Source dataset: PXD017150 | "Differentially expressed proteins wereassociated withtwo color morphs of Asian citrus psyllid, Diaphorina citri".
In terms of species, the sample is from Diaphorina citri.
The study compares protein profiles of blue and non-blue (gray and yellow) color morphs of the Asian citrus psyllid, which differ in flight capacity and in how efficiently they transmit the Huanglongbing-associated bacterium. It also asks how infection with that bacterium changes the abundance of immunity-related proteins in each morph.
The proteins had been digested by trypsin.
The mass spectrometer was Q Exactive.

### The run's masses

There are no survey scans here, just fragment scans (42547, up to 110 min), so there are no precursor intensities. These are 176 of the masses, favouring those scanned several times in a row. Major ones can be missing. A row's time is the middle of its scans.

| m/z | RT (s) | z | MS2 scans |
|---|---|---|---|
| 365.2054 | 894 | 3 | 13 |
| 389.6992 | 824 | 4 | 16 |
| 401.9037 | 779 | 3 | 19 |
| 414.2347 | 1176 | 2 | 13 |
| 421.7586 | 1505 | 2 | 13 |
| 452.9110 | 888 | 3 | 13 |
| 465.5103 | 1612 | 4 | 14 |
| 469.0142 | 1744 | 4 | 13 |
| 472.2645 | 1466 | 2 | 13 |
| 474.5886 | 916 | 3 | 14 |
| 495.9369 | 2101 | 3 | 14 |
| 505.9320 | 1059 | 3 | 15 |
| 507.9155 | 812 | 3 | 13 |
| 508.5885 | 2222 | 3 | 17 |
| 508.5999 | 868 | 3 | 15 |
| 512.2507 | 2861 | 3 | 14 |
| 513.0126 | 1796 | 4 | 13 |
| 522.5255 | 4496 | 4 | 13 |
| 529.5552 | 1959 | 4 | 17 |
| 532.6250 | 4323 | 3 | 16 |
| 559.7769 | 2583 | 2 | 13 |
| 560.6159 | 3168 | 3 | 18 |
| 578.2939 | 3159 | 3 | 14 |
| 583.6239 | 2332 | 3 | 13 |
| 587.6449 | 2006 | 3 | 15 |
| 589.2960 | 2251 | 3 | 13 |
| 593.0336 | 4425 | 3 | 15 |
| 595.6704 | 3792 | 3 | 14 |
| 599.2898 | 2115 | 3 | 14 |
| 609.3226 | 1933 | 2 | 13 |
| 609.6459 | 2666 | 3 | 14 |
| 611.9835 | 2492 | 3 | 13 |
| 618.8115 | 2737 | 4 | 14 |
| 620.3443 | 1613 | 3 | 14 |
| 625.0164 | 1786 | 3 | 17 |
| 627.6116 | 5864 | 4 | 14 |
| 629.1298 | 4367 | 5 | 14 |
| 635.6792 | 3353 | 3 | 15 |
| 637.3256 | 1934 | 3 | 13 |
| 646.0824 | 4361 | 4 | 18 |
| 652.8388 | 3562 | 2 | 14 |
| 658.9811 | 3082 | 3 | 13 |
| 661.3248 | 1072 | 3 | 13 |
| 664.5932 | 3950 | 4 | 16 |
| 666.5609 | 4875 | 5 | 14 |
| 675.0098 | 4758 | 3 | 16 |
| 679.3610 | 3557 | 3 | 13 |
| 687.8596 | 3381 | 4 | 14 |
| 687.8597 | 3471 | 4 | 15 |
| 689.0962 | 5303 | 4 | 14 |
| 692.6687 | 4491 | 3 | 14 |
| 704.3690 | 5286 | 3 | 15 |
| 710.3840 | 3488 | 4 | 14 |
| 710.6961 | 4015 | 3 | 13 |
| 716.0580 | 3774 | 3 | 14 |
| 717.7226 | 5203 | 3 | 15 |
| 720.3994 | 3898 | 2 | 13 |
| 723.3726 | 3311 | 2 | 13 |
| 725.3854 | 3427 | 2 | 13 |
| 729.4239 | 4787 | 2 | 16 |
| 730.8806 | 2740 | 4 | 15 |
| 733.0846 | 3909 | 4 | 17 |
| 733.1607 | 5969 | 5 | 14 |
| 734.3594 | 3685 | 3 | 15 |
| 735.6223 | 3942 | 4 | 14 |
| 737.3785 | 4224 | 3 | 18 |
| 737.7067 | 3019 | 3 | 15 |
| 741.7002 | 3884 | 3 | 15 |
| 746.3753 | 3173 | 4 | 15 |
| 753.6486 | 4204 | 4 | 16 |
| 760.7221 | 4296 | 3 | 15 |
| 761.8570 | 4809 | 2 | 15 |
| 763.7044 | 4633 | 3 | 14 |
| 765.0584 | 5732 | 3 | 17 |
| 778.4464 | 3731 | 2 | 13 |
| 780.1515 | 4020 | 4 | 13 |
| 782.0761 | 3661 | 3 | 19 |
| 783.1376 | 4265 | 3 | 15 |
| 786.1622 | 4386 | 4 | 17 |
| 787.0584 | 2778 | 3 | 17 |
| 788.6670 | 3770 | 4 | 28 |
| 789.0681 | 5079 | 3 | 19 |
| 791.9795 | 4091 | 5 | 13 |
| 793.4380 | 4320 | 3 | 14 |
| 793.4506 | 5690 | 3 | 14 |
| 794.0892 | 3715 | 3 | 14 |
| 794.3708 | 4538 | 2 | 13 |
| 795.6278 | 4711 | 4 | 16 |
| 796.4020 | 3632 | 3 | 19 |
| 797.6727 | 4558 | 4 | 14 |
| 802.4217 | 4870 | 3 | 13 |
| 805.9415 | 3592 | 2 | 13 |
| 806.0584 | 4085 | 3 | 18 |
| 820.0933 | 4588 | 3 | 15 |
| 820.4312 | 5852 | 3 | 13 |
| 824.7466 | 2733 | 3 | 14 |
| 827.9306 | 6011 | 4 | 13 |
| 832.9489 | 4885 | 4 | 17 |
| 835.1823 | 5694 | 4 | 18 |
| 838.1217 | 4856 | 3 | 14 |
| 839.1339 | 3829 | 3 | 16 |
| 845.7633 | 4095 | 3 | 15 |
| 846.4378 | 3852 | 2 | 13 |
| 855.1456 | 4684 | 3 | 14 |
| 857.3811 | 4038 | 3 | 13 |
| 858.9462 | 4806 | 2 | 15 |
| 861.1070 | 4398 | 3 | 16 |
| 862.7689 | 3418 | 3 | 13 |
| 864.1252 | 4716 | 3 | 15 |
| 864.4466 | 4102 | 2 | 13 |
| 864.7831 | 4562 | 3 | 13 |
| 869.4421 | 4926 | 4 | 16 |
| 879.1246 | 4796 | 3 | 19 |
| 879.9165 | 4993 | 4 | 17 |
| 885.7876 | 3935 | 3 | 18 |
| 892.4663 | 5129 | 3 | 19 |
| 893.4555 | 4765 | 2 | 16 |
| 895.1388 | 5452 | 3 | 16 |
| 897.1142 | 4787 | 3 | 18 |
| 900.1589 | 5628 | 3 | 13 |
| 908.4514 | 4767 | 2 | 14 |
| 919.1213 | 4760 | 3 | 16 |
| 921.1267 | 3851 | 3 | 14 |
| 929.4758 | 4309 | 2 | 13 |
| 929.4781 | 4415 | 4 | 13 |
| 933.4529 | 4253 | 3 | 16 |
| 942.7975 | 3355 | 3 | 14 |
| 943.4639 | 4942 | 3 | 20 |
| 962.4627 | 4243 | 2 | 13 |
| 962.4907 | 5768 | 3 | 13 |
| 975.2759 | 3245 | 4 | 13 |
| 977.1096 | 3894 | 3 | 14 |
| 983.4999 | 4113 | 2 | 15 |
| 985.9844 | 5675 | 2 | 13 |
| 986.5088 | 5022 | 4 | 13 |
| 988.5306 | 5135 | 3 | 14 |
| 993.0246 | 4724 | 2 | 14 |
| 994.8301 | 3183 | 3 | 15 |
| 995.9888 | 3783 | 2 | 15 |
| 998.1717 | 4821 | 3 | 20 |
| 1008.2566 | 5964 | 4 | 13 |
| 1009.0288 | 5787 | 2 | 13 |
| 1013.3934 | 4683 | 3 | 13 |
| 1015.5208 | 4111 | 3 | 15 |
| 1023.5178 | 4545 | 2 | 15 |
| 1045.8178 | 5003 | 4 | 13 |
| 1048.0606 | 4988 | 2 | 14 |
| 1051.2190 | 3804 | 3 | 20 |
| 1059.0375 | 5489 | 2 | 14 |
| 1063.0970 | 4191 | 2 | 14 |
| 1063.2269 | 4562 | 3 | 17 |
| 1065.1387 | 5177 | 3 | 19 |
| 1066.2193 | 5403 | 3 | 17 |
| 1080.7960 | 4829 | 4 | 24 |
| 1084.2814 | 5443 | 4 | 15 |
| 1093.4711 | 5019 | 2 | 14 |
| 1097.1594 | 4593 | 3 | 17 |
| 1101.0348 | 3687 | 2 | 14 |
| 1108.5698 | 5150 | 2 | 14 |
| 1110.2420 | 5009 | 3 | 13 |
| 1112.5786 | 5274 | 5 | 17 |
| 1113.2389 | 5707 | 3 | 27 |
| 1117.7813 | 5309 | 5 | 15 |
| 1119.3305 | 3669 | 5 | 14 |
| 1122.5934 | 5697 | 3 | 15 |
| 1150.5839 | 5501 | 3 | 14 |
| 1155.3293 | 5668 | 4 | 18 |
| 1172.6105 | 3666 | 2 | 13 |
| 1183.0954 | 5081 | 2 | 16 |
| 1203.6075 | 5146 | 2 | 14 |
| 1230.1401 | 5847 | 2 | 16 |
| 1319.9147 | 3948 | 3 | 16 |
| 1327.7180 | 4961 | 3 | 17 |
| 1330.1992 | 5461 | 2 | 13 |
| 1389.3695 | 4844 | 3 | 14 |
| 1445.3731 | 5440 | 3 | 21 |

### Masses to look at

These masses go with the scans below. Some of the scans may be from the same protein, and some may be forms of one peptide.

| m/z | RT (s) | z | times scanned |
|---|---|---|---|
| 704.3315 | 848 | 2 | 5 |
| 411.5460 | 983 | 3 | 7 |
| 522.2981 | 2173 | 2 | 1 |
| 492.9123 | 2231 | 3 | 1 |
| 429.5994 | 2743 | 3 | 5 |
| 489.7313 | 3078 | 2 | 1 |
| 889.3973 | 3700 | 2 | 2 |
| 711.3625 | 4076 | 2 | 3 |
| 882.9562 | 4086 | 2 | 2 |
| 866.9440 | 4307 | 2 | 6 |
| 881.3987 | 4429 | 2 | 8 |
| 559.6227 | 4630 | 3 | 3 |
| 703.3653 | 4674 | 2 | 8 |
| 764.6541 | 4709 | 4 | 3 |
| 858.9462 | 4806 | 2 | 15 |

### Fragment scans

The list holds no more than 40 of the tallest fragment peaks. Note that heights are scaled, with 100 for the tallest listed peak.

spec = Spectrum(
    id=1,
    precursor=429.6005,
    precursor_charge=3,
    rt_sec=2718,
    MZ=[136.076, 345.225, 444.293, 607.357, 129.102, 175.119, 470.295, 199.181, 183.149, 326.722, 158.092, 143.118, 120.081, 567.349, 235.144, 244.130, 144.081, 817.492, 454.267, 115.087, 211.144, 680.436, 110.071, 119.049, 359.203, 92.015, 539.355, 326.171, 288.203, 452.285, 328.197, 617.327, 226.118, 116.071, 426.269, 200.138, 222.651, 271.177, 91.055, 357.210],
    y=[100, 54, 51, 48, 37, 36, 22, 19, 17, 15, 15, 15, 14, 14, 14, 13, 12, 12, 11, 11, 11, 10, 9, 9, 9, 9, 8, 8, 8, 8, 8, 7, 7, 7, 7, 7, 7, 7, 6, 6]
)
Putative peptide: LLKDPLYVGLR
How sure: 0.99
Other candidates: n/a
Fragment matches:
136.08	immonium Y
158.09	y1-NH3
175.12	y1
183.15	internal PL-CO
199.18	a2
211.14	internal PL
222.65	y4(2+)
244.13	internal KD
271.18	y2-NH3
288.20	y2
326.17	internal DPL
328.20	y3-NH3
345.23	y3
357.21	internal LKD
444.29	y4
452.29	b4-H2O
454.27	internal LKDP
470.30	b4
539.36	a5
567.35	b5
607.36	y5
680.44	b6
817.49	y7

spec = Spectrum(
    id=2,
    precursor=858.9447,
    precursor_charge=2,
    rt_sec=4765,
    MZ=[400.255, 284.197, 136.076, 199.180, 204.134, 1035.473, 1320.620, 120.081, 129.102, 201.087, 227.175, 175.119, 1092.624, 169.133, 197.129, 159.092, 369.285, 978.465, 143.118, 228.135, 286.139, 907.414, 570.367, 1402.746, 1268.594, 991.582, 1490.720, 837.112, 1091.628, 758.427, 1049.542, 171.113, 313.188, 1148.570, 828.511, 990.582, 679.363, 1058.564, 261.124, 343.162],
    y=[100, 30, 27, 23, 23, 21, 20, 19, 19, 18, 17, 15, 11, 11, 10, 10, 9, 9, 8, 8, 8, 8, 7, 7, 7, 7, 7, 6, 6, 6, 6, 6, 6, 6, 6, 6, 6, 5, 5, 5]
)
Putative peptide: ILGLGDLGAC[Methylthio]GMGIPVGK
How sure: 0.99
Other candidates: n/a
Fragment matches:
129.10	y1-H2O
143.12	internal LG-CO
169.13	internal PV-CO
171.11	internal LG
197.13	internal PV
199.18	a2
204.13	y2
227.18	b2
228.14	internal GLG
284.20	b3
286.14	internal LGD
343.16	internal GLGD
400.26	y4
570.37	y6
758.43	y8
907.41	y9
978.47	y10
1035.47	y11
1148.57	y12
1320.62	y14
1490.72	y16

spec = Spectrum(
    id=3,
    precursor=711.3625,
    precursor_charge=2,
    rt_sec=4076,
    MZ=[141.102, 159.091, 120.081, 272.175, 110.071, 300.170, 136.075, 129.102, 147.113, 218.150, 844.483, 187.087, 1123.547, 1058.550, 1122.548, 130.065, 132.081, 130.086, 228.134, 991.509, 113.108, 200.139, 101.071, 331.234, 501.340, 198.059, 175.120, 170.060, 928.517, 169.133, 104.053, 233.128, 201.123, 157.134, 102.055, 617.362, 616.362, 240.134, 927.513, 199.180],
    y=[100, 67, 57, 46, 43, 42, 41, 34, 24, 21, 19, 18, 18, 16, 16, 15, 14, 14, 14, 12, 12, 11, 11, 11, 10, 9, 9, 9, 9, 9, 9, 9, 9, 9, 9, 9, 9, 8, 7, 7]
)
Putative peptide: IWMM[Oxidation]DIDGLLAK
How sure: 0.98
Other candidates: n/a
Fragment matches:
104.05	immonium M
129.10	y1-H2O
130.09	y1-NH3
147.11	y1
159.09	immonium W
200.14	y2-H2O
201.12	y2-NH3
218.15	y2
272.18	a2
300.17	b2
331.23	y3
501.34	y5
616.36	y6
844.48	y8
927.51	y9-CH4SO
991.51	y9
1058.55	y10-CH4SO
1122.55	y10
1123.55	y10 iso1

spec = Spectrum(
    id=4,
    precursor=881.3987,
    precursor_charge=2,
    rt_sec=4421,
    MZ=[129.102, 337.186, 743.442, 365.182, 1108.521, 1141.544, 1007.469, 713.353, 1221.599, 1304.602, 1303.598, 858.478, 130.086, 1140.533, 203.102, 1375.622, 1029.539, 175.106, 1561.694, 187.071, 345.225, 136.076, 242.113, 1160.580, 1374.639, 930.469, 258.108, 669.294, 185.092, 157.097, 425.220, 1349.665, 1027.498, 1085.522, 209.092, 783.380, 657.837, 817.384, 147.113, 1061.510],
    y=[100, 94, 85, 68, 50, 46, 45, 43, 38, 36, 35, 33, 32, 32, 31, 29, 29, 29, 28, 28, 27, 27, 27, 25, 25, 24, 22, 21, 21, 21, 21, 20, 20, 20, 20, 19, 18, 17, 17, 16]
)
Putative peptide: TTGEAYDELIDEFMK
How sure: 0.90
Other candidates: n/a
Fragment matches:
129.10	y1-H2O
130.09	y1-NH3
136.08	immonium Y
147.11	y1
175.11	a2
185.09	b2-H2O
203.10	b2
242.11	b3-H2O
258.11	internal GEA
425.22	y3
669.29	y5
1007.47	y8-NH3

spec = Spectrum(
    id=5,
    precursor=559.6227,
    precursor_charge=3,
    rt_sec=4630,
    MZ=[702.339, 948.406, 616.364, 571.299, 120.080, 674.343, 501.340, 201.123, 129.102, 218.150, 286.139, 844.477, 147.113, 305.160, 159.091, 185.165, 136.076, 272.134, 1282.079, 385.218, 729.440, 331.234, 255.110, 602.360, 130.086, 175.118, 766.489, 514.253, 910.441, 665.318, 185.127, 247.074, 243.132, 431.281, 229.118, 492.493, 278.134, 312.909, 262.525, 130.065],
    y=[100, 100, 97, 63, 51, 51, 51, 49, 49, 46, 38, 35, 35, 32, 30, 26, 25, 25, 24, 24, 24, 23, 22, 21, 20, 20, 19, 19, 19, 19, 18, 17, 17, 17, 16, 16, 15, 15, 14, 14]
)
Against scan 3, the neutral mass is about 255.14 Da heavier. Recurring here: scan 3's y1, y2, y3, y5, y6 and y8.
Putative peptide: DRIWMMDIDGLLAK
How sure: 0.99
Other candidates: n/a
Fragment matches:
129.10	y1-H2O
130.09	y1-NH3
147.11	y1
159.09	immonium W
185.13	internal LA
201.12	y2-NH3
218.15	y2
229.12	internal DI
247.07	internal MD
255.11	b2-NH3
272.13	b2
286.14	internal IDG
331.23	y3
385.22	b3
501.34	y5
571.30	b4
616.36	y6
674.34	a5
702.34	b5
844.48	y8
948.41	b7

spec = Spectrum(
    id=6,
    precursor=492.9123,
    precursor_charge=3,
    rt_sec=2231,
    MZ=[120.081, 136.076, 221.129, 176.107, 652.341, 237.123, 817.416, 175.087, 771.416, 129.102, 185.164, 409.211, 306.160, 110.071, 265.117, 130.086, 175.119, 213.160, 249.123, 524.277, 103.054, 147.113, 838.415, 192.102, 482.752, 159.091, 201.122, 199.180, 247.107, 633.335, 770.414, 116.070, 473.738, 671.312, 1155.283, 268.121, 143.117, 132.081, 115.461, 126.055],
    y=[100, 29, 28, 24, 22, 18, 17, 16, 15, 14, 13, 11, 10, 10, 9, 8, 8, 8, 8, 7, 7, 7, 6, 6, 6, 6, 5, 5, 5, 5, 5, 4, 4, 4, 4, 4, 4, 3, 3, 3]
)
Putative peptide: FTYTFPSHSYVK
How sure: 0.80
Other candidates: n/a
Fragment matches:
110.07	immonium H
120.08	immonium F
129.10	y1-H2O
130.09	y1-NH3
136.08	immonium Y
147.11	y1
221.13	a2
237.12	internal TY-CO
247.11	internal TY-H2O
249.12	b2
265.12	internal TY
409.21	y7(2+)
473.74	y8-H2O(2+)
482.75	y8(2+)
633.34	y5
671.31	internal PSHSYV
817.42	y7

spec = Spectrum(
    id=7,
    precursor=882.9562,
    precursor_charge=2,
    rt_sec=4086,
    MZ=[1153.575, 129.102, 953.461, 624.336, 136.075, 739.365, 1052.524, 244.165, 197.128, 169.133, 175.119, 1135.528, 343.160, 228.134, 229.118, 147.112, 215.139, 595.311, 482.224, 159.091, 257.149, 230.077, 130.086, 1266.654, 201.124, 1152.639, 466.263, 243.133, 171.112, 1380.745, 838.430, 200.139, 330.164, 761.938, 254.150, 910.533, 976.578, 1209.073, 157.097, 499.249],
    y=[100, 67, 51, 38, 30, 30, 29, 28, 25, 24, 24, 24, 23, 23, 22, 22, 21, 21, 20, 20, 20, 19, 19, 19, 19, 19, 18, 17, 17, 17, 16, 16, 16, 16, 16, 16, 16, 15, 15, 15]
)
Putative peptide: not identified

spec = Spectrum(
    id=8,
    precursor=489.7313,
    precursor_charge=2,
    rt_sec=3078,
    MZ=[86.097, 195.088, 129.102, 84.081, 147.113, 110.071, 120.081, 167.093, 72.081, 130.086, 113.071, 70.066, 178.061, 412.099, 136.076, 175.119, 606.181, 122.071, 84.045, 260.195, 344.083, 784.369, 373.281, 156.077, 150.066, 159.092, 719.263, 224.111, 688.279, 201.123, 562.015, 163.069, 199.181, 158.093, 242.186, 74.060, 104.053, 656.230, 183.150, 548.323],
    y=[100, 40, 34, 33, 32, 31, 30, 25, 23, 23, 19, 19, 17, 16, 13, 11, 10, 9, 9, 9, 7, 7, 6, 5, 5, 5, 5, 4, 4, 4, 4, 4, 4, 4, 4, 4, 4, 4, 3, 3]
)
Putative peptide: GHC[Methylthio]FDLLK
How sure: 0.99
Other candidates: n/a
Fragment matches:
84.08	immonium K-NH3
86.10	immonium L/I
110.07	immonium H
120.08	immonium F
129.10	y1-H2O
130.09	y1-NH3
147.11	y1
167.09	a2
195.09	b2
242.19	y2-H2O
260.20	y2
344.08	b3
373.28	y3
412.10	internal C[Methylthio]FD
606.18	b5
719.26	b6
784.37	y6

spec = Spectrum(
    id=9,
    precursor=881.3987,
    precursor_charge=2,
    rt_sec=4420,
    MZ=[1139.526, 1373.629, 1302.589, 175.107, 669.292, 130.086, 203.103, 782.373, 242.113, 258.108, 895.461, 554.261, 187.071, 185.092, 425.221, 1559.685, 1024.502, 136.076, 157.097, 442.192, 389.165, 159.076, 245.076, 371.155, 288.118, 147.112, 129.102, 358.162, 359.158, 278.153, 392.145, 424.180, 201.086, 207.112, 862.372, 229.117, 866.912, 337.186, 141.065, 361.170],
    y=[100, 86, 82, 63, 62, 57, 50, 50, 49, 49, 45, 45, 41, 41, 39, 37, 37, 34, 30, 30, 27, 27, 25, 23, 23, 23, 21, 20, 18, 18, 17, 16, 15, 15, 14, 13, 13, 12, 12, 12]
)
The same precursor as scan 4 and at about the same time. Shared peaks include scan 4's b2, y1, y3 and y5.
Putative peptide: TTGEAYDELIDEFMK
How sure: 0.99
Other candidates: n/a
Fragment matches:
129.10	y1-H2O
130.09	y1-NH3
136.08	immonium Y
141.07	internal TG-H2O
147.11	y1
159.08	internal TG
175.11	a2
185.09	b2-H2O
187.07	internal GE
201.09	internal EA
203.10	b2
229.12	internal ID
242.11	b3-H2O
245.08	internal DE
258.11	internal GEA
278.15	y2
288.12	internal TGE
358.16	internal DEL
359.16	internal TGEA
361.17	a4
371.16	b4-H2O
389.17	b4
392.15	internal DEF
425.22	y3
442.19	b5-H2O
554.26	y4
669.29	y5
782.37	y6
895.46	y7
1024.50	y8
1139.53	y9
1302.59	y10
1373.63	y11
1559.69	y13

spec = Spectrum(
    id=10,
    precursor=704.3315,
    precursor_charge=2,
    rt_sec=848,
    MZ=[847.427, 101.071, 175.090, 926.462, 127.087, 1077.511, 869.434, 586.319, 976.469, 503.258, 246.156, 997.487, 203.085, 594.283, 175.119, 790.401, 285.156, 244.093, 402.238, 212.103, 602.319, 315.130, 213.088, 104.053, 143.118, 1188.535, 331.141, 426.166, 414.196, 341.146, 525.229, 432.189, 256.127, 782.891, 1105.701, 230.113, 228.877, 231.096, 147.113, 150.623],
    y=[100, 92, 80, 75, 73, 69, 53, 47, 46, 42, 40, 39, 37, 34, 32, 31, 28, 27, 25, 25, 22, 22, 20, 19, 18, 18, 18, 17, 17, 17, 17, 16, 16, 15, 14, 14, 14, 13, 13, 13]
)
Putative peptide: AMQTEGSTVQEAR
How sure: 0.99
Other candidates: n/a
Fragment matches:
101.07	immonium Q
104.05	immonium M
175.09	a2
175.12	y1
203.09	b2
212.10	internal QT-H2O
213.09	internal TE-H2O
230.11	internal QT
231.10	internal TE
246.16	y2
331.14	b3
432.19	b4
503.26	y4
594.28	y11-H2O(2+)
602.32	y5
790.40	y7
847.43	y8
976.47	y9
1077.51	y10
1188.54	y11-NH3

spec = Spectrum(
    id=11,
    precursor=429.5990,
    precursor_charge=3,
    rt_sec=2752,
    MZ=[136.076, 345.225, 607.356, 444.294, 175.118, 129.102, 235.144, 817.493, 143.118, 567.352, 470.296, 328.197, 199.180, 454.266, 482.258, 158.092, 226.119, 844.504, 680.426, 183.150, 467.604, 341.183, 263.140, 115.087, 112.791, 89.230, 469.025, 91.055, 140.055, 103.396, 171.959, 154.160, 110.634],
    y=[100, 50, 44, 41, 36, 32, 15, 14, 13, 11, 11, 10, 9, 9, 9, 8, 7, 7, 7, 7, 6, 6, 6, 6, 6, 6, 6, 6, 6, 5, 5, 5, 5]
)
The same precursor as scan 1. The peaks in common include that scan's b4, b5, b6, y1, y3, y4, y5 and y7.
Putative peptide: LLKDPLYVGLR
How sure: 0.99
Other candidates: n/a
Fragment matches:
136.08	immonium Y
158.09	y1-NH3
175.12	y1
199.18	a2
235.14	internal YV-CO
263.14	internal YV
328.20	y3-NH3
341.18	internal KDP
345.23	y3
444.29	y4
454.27	internal LKDP
470.30	b4
567.35	b5
607.36	y5
680.43	b6
817.49	y7

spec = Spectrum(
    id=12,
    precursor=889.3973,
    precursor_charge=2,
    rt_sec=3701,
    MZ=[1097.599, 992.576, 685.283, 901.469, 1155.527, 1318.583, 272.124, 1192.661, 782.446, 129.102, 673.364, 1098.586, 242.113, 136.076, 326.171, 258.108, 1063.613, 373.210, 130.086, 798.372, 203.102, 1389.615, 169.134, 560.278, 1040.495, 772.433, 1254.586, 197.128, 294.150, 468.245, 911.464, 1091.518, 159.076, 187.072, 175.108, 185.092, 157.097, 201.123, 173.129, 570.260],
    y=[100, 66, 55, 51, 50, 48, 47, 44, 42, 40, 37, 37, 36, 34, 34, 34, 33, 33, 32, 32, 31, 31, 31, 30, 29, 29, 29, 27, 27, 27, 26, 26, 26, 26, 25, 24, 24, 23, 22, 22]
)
Relative to scan 9, the neutral mass is about 16.00 Da heavier. Shared peaks include that scan's b2. Shifted by that mass: scan 9's y2 to 294.15, y4 to 570.26, y5 to 685.28, y6 to 798.37, y7 to 911.46.
Putative peptide: TTGEAYDELIDEFM[Oxidation]K
How sure: 0.99
Other candidates: n/a
Fragment matches:
129.10	y1-H2O
130.09	y1-NH3
136.08	immonium Y
175.11	a2
185.09	b2-H2O
203.10	b2
242.11	b3-H2O
258.11	internal GEA
294.15	y2
570.26	y4
685.28	y5
798.37	y6
911.46	y7
1040.50	y8
1091.52	y9-CH4SO
1155.53	y9
1254.59	y10-CH4SO
1318.58	y10
1389.62	y11
Looks chimeric with: DGVLTVEAPLPALGAPEK [z=2] - b3 272.12, y3 373.21, y10 992.58, y11 1063.61, y12 1192.66

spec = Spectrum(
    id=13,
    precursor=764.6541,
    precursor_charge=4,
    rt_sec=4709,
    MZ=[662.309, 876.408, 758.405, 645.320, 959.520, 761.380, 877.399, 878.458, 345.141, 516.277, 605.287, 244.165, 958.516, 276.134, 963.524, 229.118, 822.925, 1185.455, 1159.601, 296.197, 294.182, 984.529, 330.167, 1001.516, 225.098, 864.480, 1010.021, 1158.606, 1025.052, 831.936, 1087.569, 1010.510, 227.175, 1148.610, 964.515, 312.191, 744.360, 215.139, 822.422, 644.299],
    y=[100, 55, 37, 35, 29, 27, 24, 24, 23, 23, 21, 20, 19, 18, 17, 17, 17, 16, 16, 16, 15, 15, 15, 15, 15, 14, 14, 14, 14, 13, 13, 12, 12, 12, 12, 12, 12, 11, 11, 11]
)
Putative peptide: LSLYTALAGIKPHQC[Methylthio]LPITIDVGTNNEK
How sure: 0.60
Other candidates: n/a
Fragment matches:
294.18	internal PIT-H2O
296.20	b3-H2O
312.19	internal PIT
330.17	internal TID
605.29	y5
644.30	y6-H2O
662.31	y6
744.36	y7-NH3
761.38	y7
876.41	y8
878.46	b16(2+)
1025.05	b19-H2O(2+)
Looks chimeric with: IIGIDLGTTNSC[Methylthio]VSIIEGSQPK [z=3] - b2 227.18, y2 244.17, y5 516.28, y6 645.32, y7 758.41, y9 958.52

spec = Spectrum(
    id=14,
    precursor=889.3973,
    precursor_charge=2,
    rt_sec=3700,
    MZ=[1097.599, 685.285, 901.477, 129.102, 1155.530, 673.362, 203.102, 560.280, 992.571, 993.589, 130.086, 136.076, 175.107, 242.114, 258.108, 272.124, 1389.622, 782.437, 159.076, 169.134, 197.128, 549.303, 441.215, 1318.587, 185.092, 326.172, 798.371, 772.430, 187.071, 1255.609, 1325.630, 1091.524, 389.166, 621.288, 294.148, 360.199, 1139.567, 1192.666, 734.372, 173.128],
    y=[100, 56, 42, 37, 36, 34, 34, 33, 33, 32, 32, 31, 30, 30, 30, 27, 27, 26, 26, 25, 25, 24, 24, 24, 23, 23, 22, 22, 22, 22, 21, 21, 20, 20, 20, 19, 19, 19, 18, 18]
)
Same precursor as scan 12 and at about the same time. Shared peaks include that scan's b2, y2, y5, y6, y9, y10 and y11.
Putative peptide: TTGEAYDELIDEFM[Oxidation]K
How sure: 0.99
Other candidates: n/a
Fragment matches:
129.10	y1-H2O
130.09	y1-NH3
136.08	immonium Y
175.11	a2
185.09	b2-H2O
203.10	b2
242.11	b3-H2O
258.11	internal GEA
294.15	y2
389.17	b4
441.22	y3
621.29	y5-CH4SO
685.29	y5
734.37	y6-CH4SO
798.37	y6
1091.52	y9-CH4SO
1155.53	y9
1318.59	y10
1325.63	y11-CH4SO
1389.62	y11
Looks chimeric with: KIGTFFTDASAQSGGTPVEVLAENAR [z=3] - y3 360.20, y5 560.28, y6 673.36, y7 772.43, y8 901.48, y10 1097.60, b11 1139.57

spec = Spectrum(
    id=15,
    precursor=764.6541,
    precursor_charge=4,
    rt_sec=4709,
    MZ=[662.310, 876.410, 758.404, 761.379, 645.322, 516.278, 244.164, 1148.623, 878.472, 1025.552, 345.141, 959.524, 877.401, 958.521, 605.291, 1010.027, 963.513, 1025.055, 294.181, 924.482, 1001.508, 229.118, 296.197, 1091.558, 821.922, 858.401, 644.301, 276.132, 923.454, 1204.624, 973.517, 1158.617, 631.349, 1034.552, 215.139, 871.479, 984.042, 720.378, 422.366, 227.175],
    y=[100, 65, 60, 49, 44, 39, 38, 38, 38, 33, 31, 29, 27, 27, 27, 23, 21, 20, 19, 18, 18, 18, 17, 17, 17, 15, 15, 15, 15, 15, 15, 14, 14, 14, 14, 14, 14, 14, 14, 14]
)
Putative peptide: LSLYTALAGIKPHQC[Methylthio]LPITIDVGTNNEK
How sure: 0.60
Other candidates: n/a
Fragment matches:
296.20	b3-H2O
605.29	y5
631.35	b6-H2O
644.30	y6-H2O
662.31	y6
761.38	y7
821.92	b15(2+)
858.40	y8-H2O
876.41	y8
878.47	b16(2+)
1025.06	b19-H2O(2+)
1025.55	b19-NH3(2+)
Looks chimeric with: IIGIDLGTTNSC[Methylthio]VSIIEGSQPK [z=3] - b2 227.18, y2 244.16, y5 516.28, y6 645.32, y7 758.40, y9 958.52

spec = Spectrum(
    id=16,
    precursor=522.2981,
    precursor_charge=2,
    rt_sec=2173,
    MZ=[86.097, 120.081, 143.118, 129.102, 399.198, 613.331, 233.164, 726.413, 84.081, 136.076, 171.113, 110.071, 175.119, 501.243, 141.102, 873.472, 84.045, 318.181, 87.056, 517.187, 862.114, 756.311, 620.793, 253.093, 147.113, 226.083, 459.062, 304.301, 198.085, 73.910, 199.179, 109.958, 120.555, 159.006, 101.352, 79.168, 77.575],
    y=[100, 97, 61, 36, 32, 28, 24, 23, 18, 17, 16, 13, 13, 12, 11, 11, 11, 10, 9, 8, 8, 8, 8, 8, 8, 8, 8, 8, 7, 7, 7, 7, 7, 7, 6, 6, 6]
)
Putative peptide: GLFITIHDK
How sure: 0.99
Other candidates: n/a
Fragment matches:
84.08	immonium K-NH3
86.10	immonium L/I
110.07	immonium H
120.08	immonium F
129.10	y1-H2O
143.12	a2
147.11	y1
171.11	b2
253.09	internal HD
318.18	b3
399.20	y3
613.33	y5
726.41	y6

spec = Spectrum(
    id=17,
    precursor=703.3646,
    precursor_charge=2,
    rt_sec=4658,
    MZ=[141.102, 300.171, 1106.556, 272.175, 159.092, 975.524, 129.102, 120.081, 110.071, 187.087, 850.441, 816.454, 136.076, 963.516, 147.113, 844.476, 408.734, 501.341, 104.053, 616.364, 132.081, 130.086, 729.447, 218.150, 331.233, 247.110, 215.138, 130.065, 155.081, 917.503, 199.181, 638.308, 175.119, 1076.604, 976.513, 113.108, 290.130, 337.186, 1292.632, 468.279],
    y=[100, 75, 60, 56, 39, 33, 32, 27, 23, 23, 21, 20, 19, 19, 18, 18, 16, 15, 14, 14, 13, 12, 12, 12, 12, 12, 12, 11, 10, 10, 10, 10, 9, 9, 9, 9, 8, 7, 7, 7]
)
Against scan 3, the neutral mass is about 16.00 Da lighter. The peaks in common include scan 3's b2, y1, y2, y3, y5, y6 and y8. Moved by the same mass: that scan's y9 to 975.52, y10 to 1106.56.
Putative peptide: IWMMDIDGLLAK
How sure: 0.99
Other candidates: n/a
Fragment matches:
104.05	immonium M
129.10	y1-H2O
130.09	y1-NH3
147.11	y1
159.09	immonium W
218.15	y2
272.18	a2
300.17	b2
331.23	y3
501.34	y5
616.36	y6
638.31	y11-NH3(2+)
729.45	y7
844.48	y8
975.52	y9
1106.56	y10
1292.63	y11

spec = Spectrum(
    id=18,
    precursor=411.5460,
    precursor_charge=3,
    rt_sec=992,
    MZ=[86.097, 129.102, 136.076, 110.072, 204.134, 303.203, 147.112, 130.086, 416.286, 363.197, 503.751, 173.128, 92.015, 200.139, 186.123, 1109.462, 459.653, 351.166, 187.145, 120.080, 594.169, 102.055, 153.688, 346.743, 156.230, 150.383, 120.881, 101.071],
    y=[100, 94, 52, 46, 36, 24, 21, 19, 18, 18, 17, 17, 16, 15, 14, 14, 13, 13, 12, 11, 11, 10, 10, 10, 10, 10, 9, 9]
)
Putative peptide: no peptide assigned

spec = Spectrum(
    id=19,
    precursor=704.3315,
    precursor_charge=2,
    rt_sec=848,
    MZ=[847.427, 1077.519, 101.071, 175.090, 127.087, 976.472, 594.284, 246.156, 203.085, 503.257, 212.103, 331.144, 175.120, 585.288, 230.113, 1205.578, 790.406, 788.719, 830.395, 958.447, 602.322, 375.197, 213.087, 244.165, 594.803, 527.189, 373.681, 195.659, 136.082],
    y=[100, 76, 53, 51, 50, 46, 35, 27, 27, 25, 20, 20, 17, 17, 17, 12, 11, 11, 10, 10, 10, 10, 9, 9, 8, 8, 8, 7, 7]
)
Same precursor as scan 10 and at about the same time. Shared peaks include that scan's y1, y2, y4, y5, y7, y8, y9 and y10.
Putative peptide: AMQTEGSTVQEAR
How sure: 0.99
Other candidates: n/a
Fragment matches:
101.07	immonium Q
175.09	a2
175.12	y1
203.09	b2
212.10	internal QT-H2O
230.11	internal QT
246.16	y2
331.14	b3
375.20	y3
503.26	y4
594.28	y11-H2O(2+)
602.32	y5
790.41	y7
830.40	y8-NH3
847.43	y8
976.47	y9
1077.52	y10
1205.58	y11

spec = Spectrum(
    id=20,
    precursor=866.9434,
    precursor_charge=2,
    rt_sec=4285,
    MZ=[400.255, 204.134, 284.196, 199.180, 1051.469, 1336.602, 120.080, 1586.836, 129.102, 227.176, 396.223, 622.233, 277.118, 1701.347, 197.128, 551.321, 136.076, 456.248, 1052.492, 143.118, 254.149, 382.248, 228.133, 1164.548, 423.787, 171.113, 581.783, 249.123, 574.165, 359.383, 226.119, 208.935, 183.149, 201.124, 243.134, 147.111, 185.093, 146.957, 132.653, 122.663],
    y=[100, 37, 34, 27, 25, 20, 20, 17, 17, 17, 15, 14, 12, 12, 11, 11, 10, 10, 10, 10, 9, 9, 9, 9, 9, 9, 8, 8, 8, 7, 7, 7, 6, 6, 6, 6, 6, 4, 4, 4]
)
Against scan 2, this peptide measures about 16.00 Da heavier. The peaks in common include scan 2's b2, b3, y2 and y4. Moved by the same mass: that scan's y11 to 1051.47, y12 to 1164.55, y14 to 1336.60.
Putative peptide: ILGLGDLGAC[Methylthio]GM[Oxidation]GIPVGK
How sure: 0.90
Other candidates: n/a
Fragment matches:
129.10	y1-H2O
143.12	internal LG-CO
147.11	y1
171.11	internal LG
197.13	internal PV
199.18	a2
204.13	y2
227.18	b2
228.13	internal GLG
254.15	internal PVG
284.20	b3
400.26	y4
551.32	b6-H2O
1051.47	y11
1164.55	y12
1336.60	y14

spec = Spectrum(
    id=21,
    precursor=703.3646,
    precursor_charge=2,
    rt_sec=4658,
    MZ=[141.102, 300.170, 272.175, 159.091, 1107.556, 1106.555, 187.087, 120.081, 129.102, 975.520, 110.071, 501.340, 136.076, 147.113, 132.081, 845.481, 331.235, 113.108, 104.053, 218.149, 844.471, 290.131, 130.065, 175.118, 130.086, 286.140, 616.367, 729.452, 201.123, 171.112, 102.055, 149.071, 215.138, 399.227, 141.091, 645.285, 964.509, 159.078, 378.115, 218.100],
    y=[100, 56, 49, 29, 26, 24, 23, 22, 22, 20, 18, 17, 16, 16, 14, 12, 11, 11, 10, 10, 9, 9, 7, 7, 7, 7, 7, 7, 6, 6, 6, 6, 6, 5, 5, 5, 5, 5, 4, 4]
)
Same precursor as scan 17 and at about the same time. The peaks in common include scan 17's y2, y3, y5, y6, y7, y8, y9 and y10.
Putative peptide: IWMMDIDGLLAK
How sure: 0.99
Other candidates: n/a
Fragment matches:
104.05	immonium M
129.10	y1-H2O
130.09	y1-NH3
147.11	y1
159.09	immonium W
171.11	internal GL
201.12	y2-NH3
218.15	y2
272.18	a2
286.14	internal IDG
300.17	b2
331.24	y3
378.12	internal MMD
399.23	internal IDGL
501.34	y5
616.37	y6
729.45	y7
844.47	y8
975.52	y9
1106.56	y10
1107.56	y10 iso1

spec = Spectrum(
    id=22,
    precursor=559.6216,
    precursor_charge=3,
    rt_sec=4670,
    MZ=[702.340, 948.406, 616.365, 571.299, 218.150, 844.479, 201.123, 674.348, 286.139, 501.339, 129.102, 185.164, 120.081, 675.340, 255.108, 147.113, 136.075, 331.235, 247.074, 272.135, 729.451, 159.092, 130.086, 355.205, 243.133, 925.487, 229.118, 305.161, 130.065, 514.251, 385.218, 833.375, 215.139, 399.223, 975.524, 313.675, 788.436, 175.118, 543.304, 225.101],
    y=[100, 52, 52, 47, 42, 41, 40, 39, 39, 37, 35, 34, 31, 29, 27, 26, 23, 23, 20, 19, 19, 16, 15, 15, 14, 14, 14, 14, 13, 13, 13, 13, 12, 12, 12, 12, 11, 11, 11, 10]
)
Same precursor as scan 5. Shared peaks include scan 5's b5, b7, y1, y2, y3, y5, y6 and y8.
Putative peptide: DRIWMMDIDGLLAK
How sure: 0.99
Other candidates: n/a
Fragment matches:
129.10	y1-H2O
130.09	y1-NH3
147.11	y1
159.09	immonium W
201.12	y2-NH3
218.15	y2
229.12	internal DI
247.07	internal MD
255.11	b2-NH3
272.14	b2
286.14	internal IDG
331.24	y3
385.22	b3
399.22	internal IDGL
501.34	y5
543.30	a4
571.30	b4
616.37	y6
674.35	a5
702.34	b5
729.45	y7
833.38	b6
844.48	y8
948.41	b7
975.52	y9

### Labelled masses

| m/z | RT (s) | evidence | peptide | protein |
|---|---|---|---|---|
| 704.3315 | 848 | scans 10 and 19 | AMQTEGSTVQEAR | Malic enzyme (A0A3Q0JD10) |
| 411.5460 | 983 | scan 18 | unknown | - |
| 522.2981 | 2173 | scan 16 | GLFITIHDK | Malic enzyme (A0A3Q0JD10) |
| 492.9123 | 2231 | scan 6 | FTYTFPSHSYVK (uncertain) | Uncharacterized protein LOC103524291 (A0A1S3DT86), if the peptide is right |
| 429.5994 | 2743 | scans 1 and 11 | LLKDPLYVGLR | Malic enzyme (A0A3Q0JD10) |
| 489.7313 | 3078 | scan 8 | GHC[Methylthio]FDLLK | Malic enzyme (A0A3Q0JD10) |
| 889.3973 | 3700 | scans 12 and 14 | TTGEAYDELIDEFM[Oxidation]K | Malic enzyme (A0A3Q0JD10) |
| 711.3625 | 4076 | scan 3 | IWMM[Oxidation]DIDGLLAK | Malic enzyme (A0A3Q0JD10) |
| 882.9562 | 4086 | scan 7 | unknown | - |
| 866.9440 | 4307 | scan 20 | ILGLGDLGAC[Methylthio]GM[Oxidation]GIPVGK | Malic enzyme (A0A3Q0JD10) |
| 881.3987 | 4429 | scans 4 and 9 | TTGEAYDELIDEFMK | Malic enzyme (A0A3Q0JD10) |
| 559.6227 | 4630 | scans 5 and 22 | DRIWMMDIDGLLAK | Malic enzyme (A0A3Q0JD10) |
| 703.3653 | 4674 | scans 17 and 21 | IWMMDIDGLLAK | Malic enzyme (A0A3Q0JD10) |
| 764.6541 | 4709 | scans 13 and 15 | LSLYTALAGIKPHQC[Methylthio]LPITIDVGTNNEK (uncertain) | Malic enzyme (A0A3Q0JD10), if the peptide is right |
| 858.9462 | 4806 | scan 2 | ILGLGDLGAC[Methylthio]GMGIPVGK | Malic enzyme (A0A3Q0JD10) |

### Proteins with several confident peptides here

- Scans 1, 2, 3, 4, 5, 8, 9, 10, 11, 12, 14, 16, 17, 19, 20, 21 and 22: 8 peptides of Malic enzyme (LOC103519081, A0A3Q0JD10). These scans cover residues 22-48, 119-135, 153-170, 199-209 and 213-227 of its 310 residues. Scans 13 and 15 may belong here too.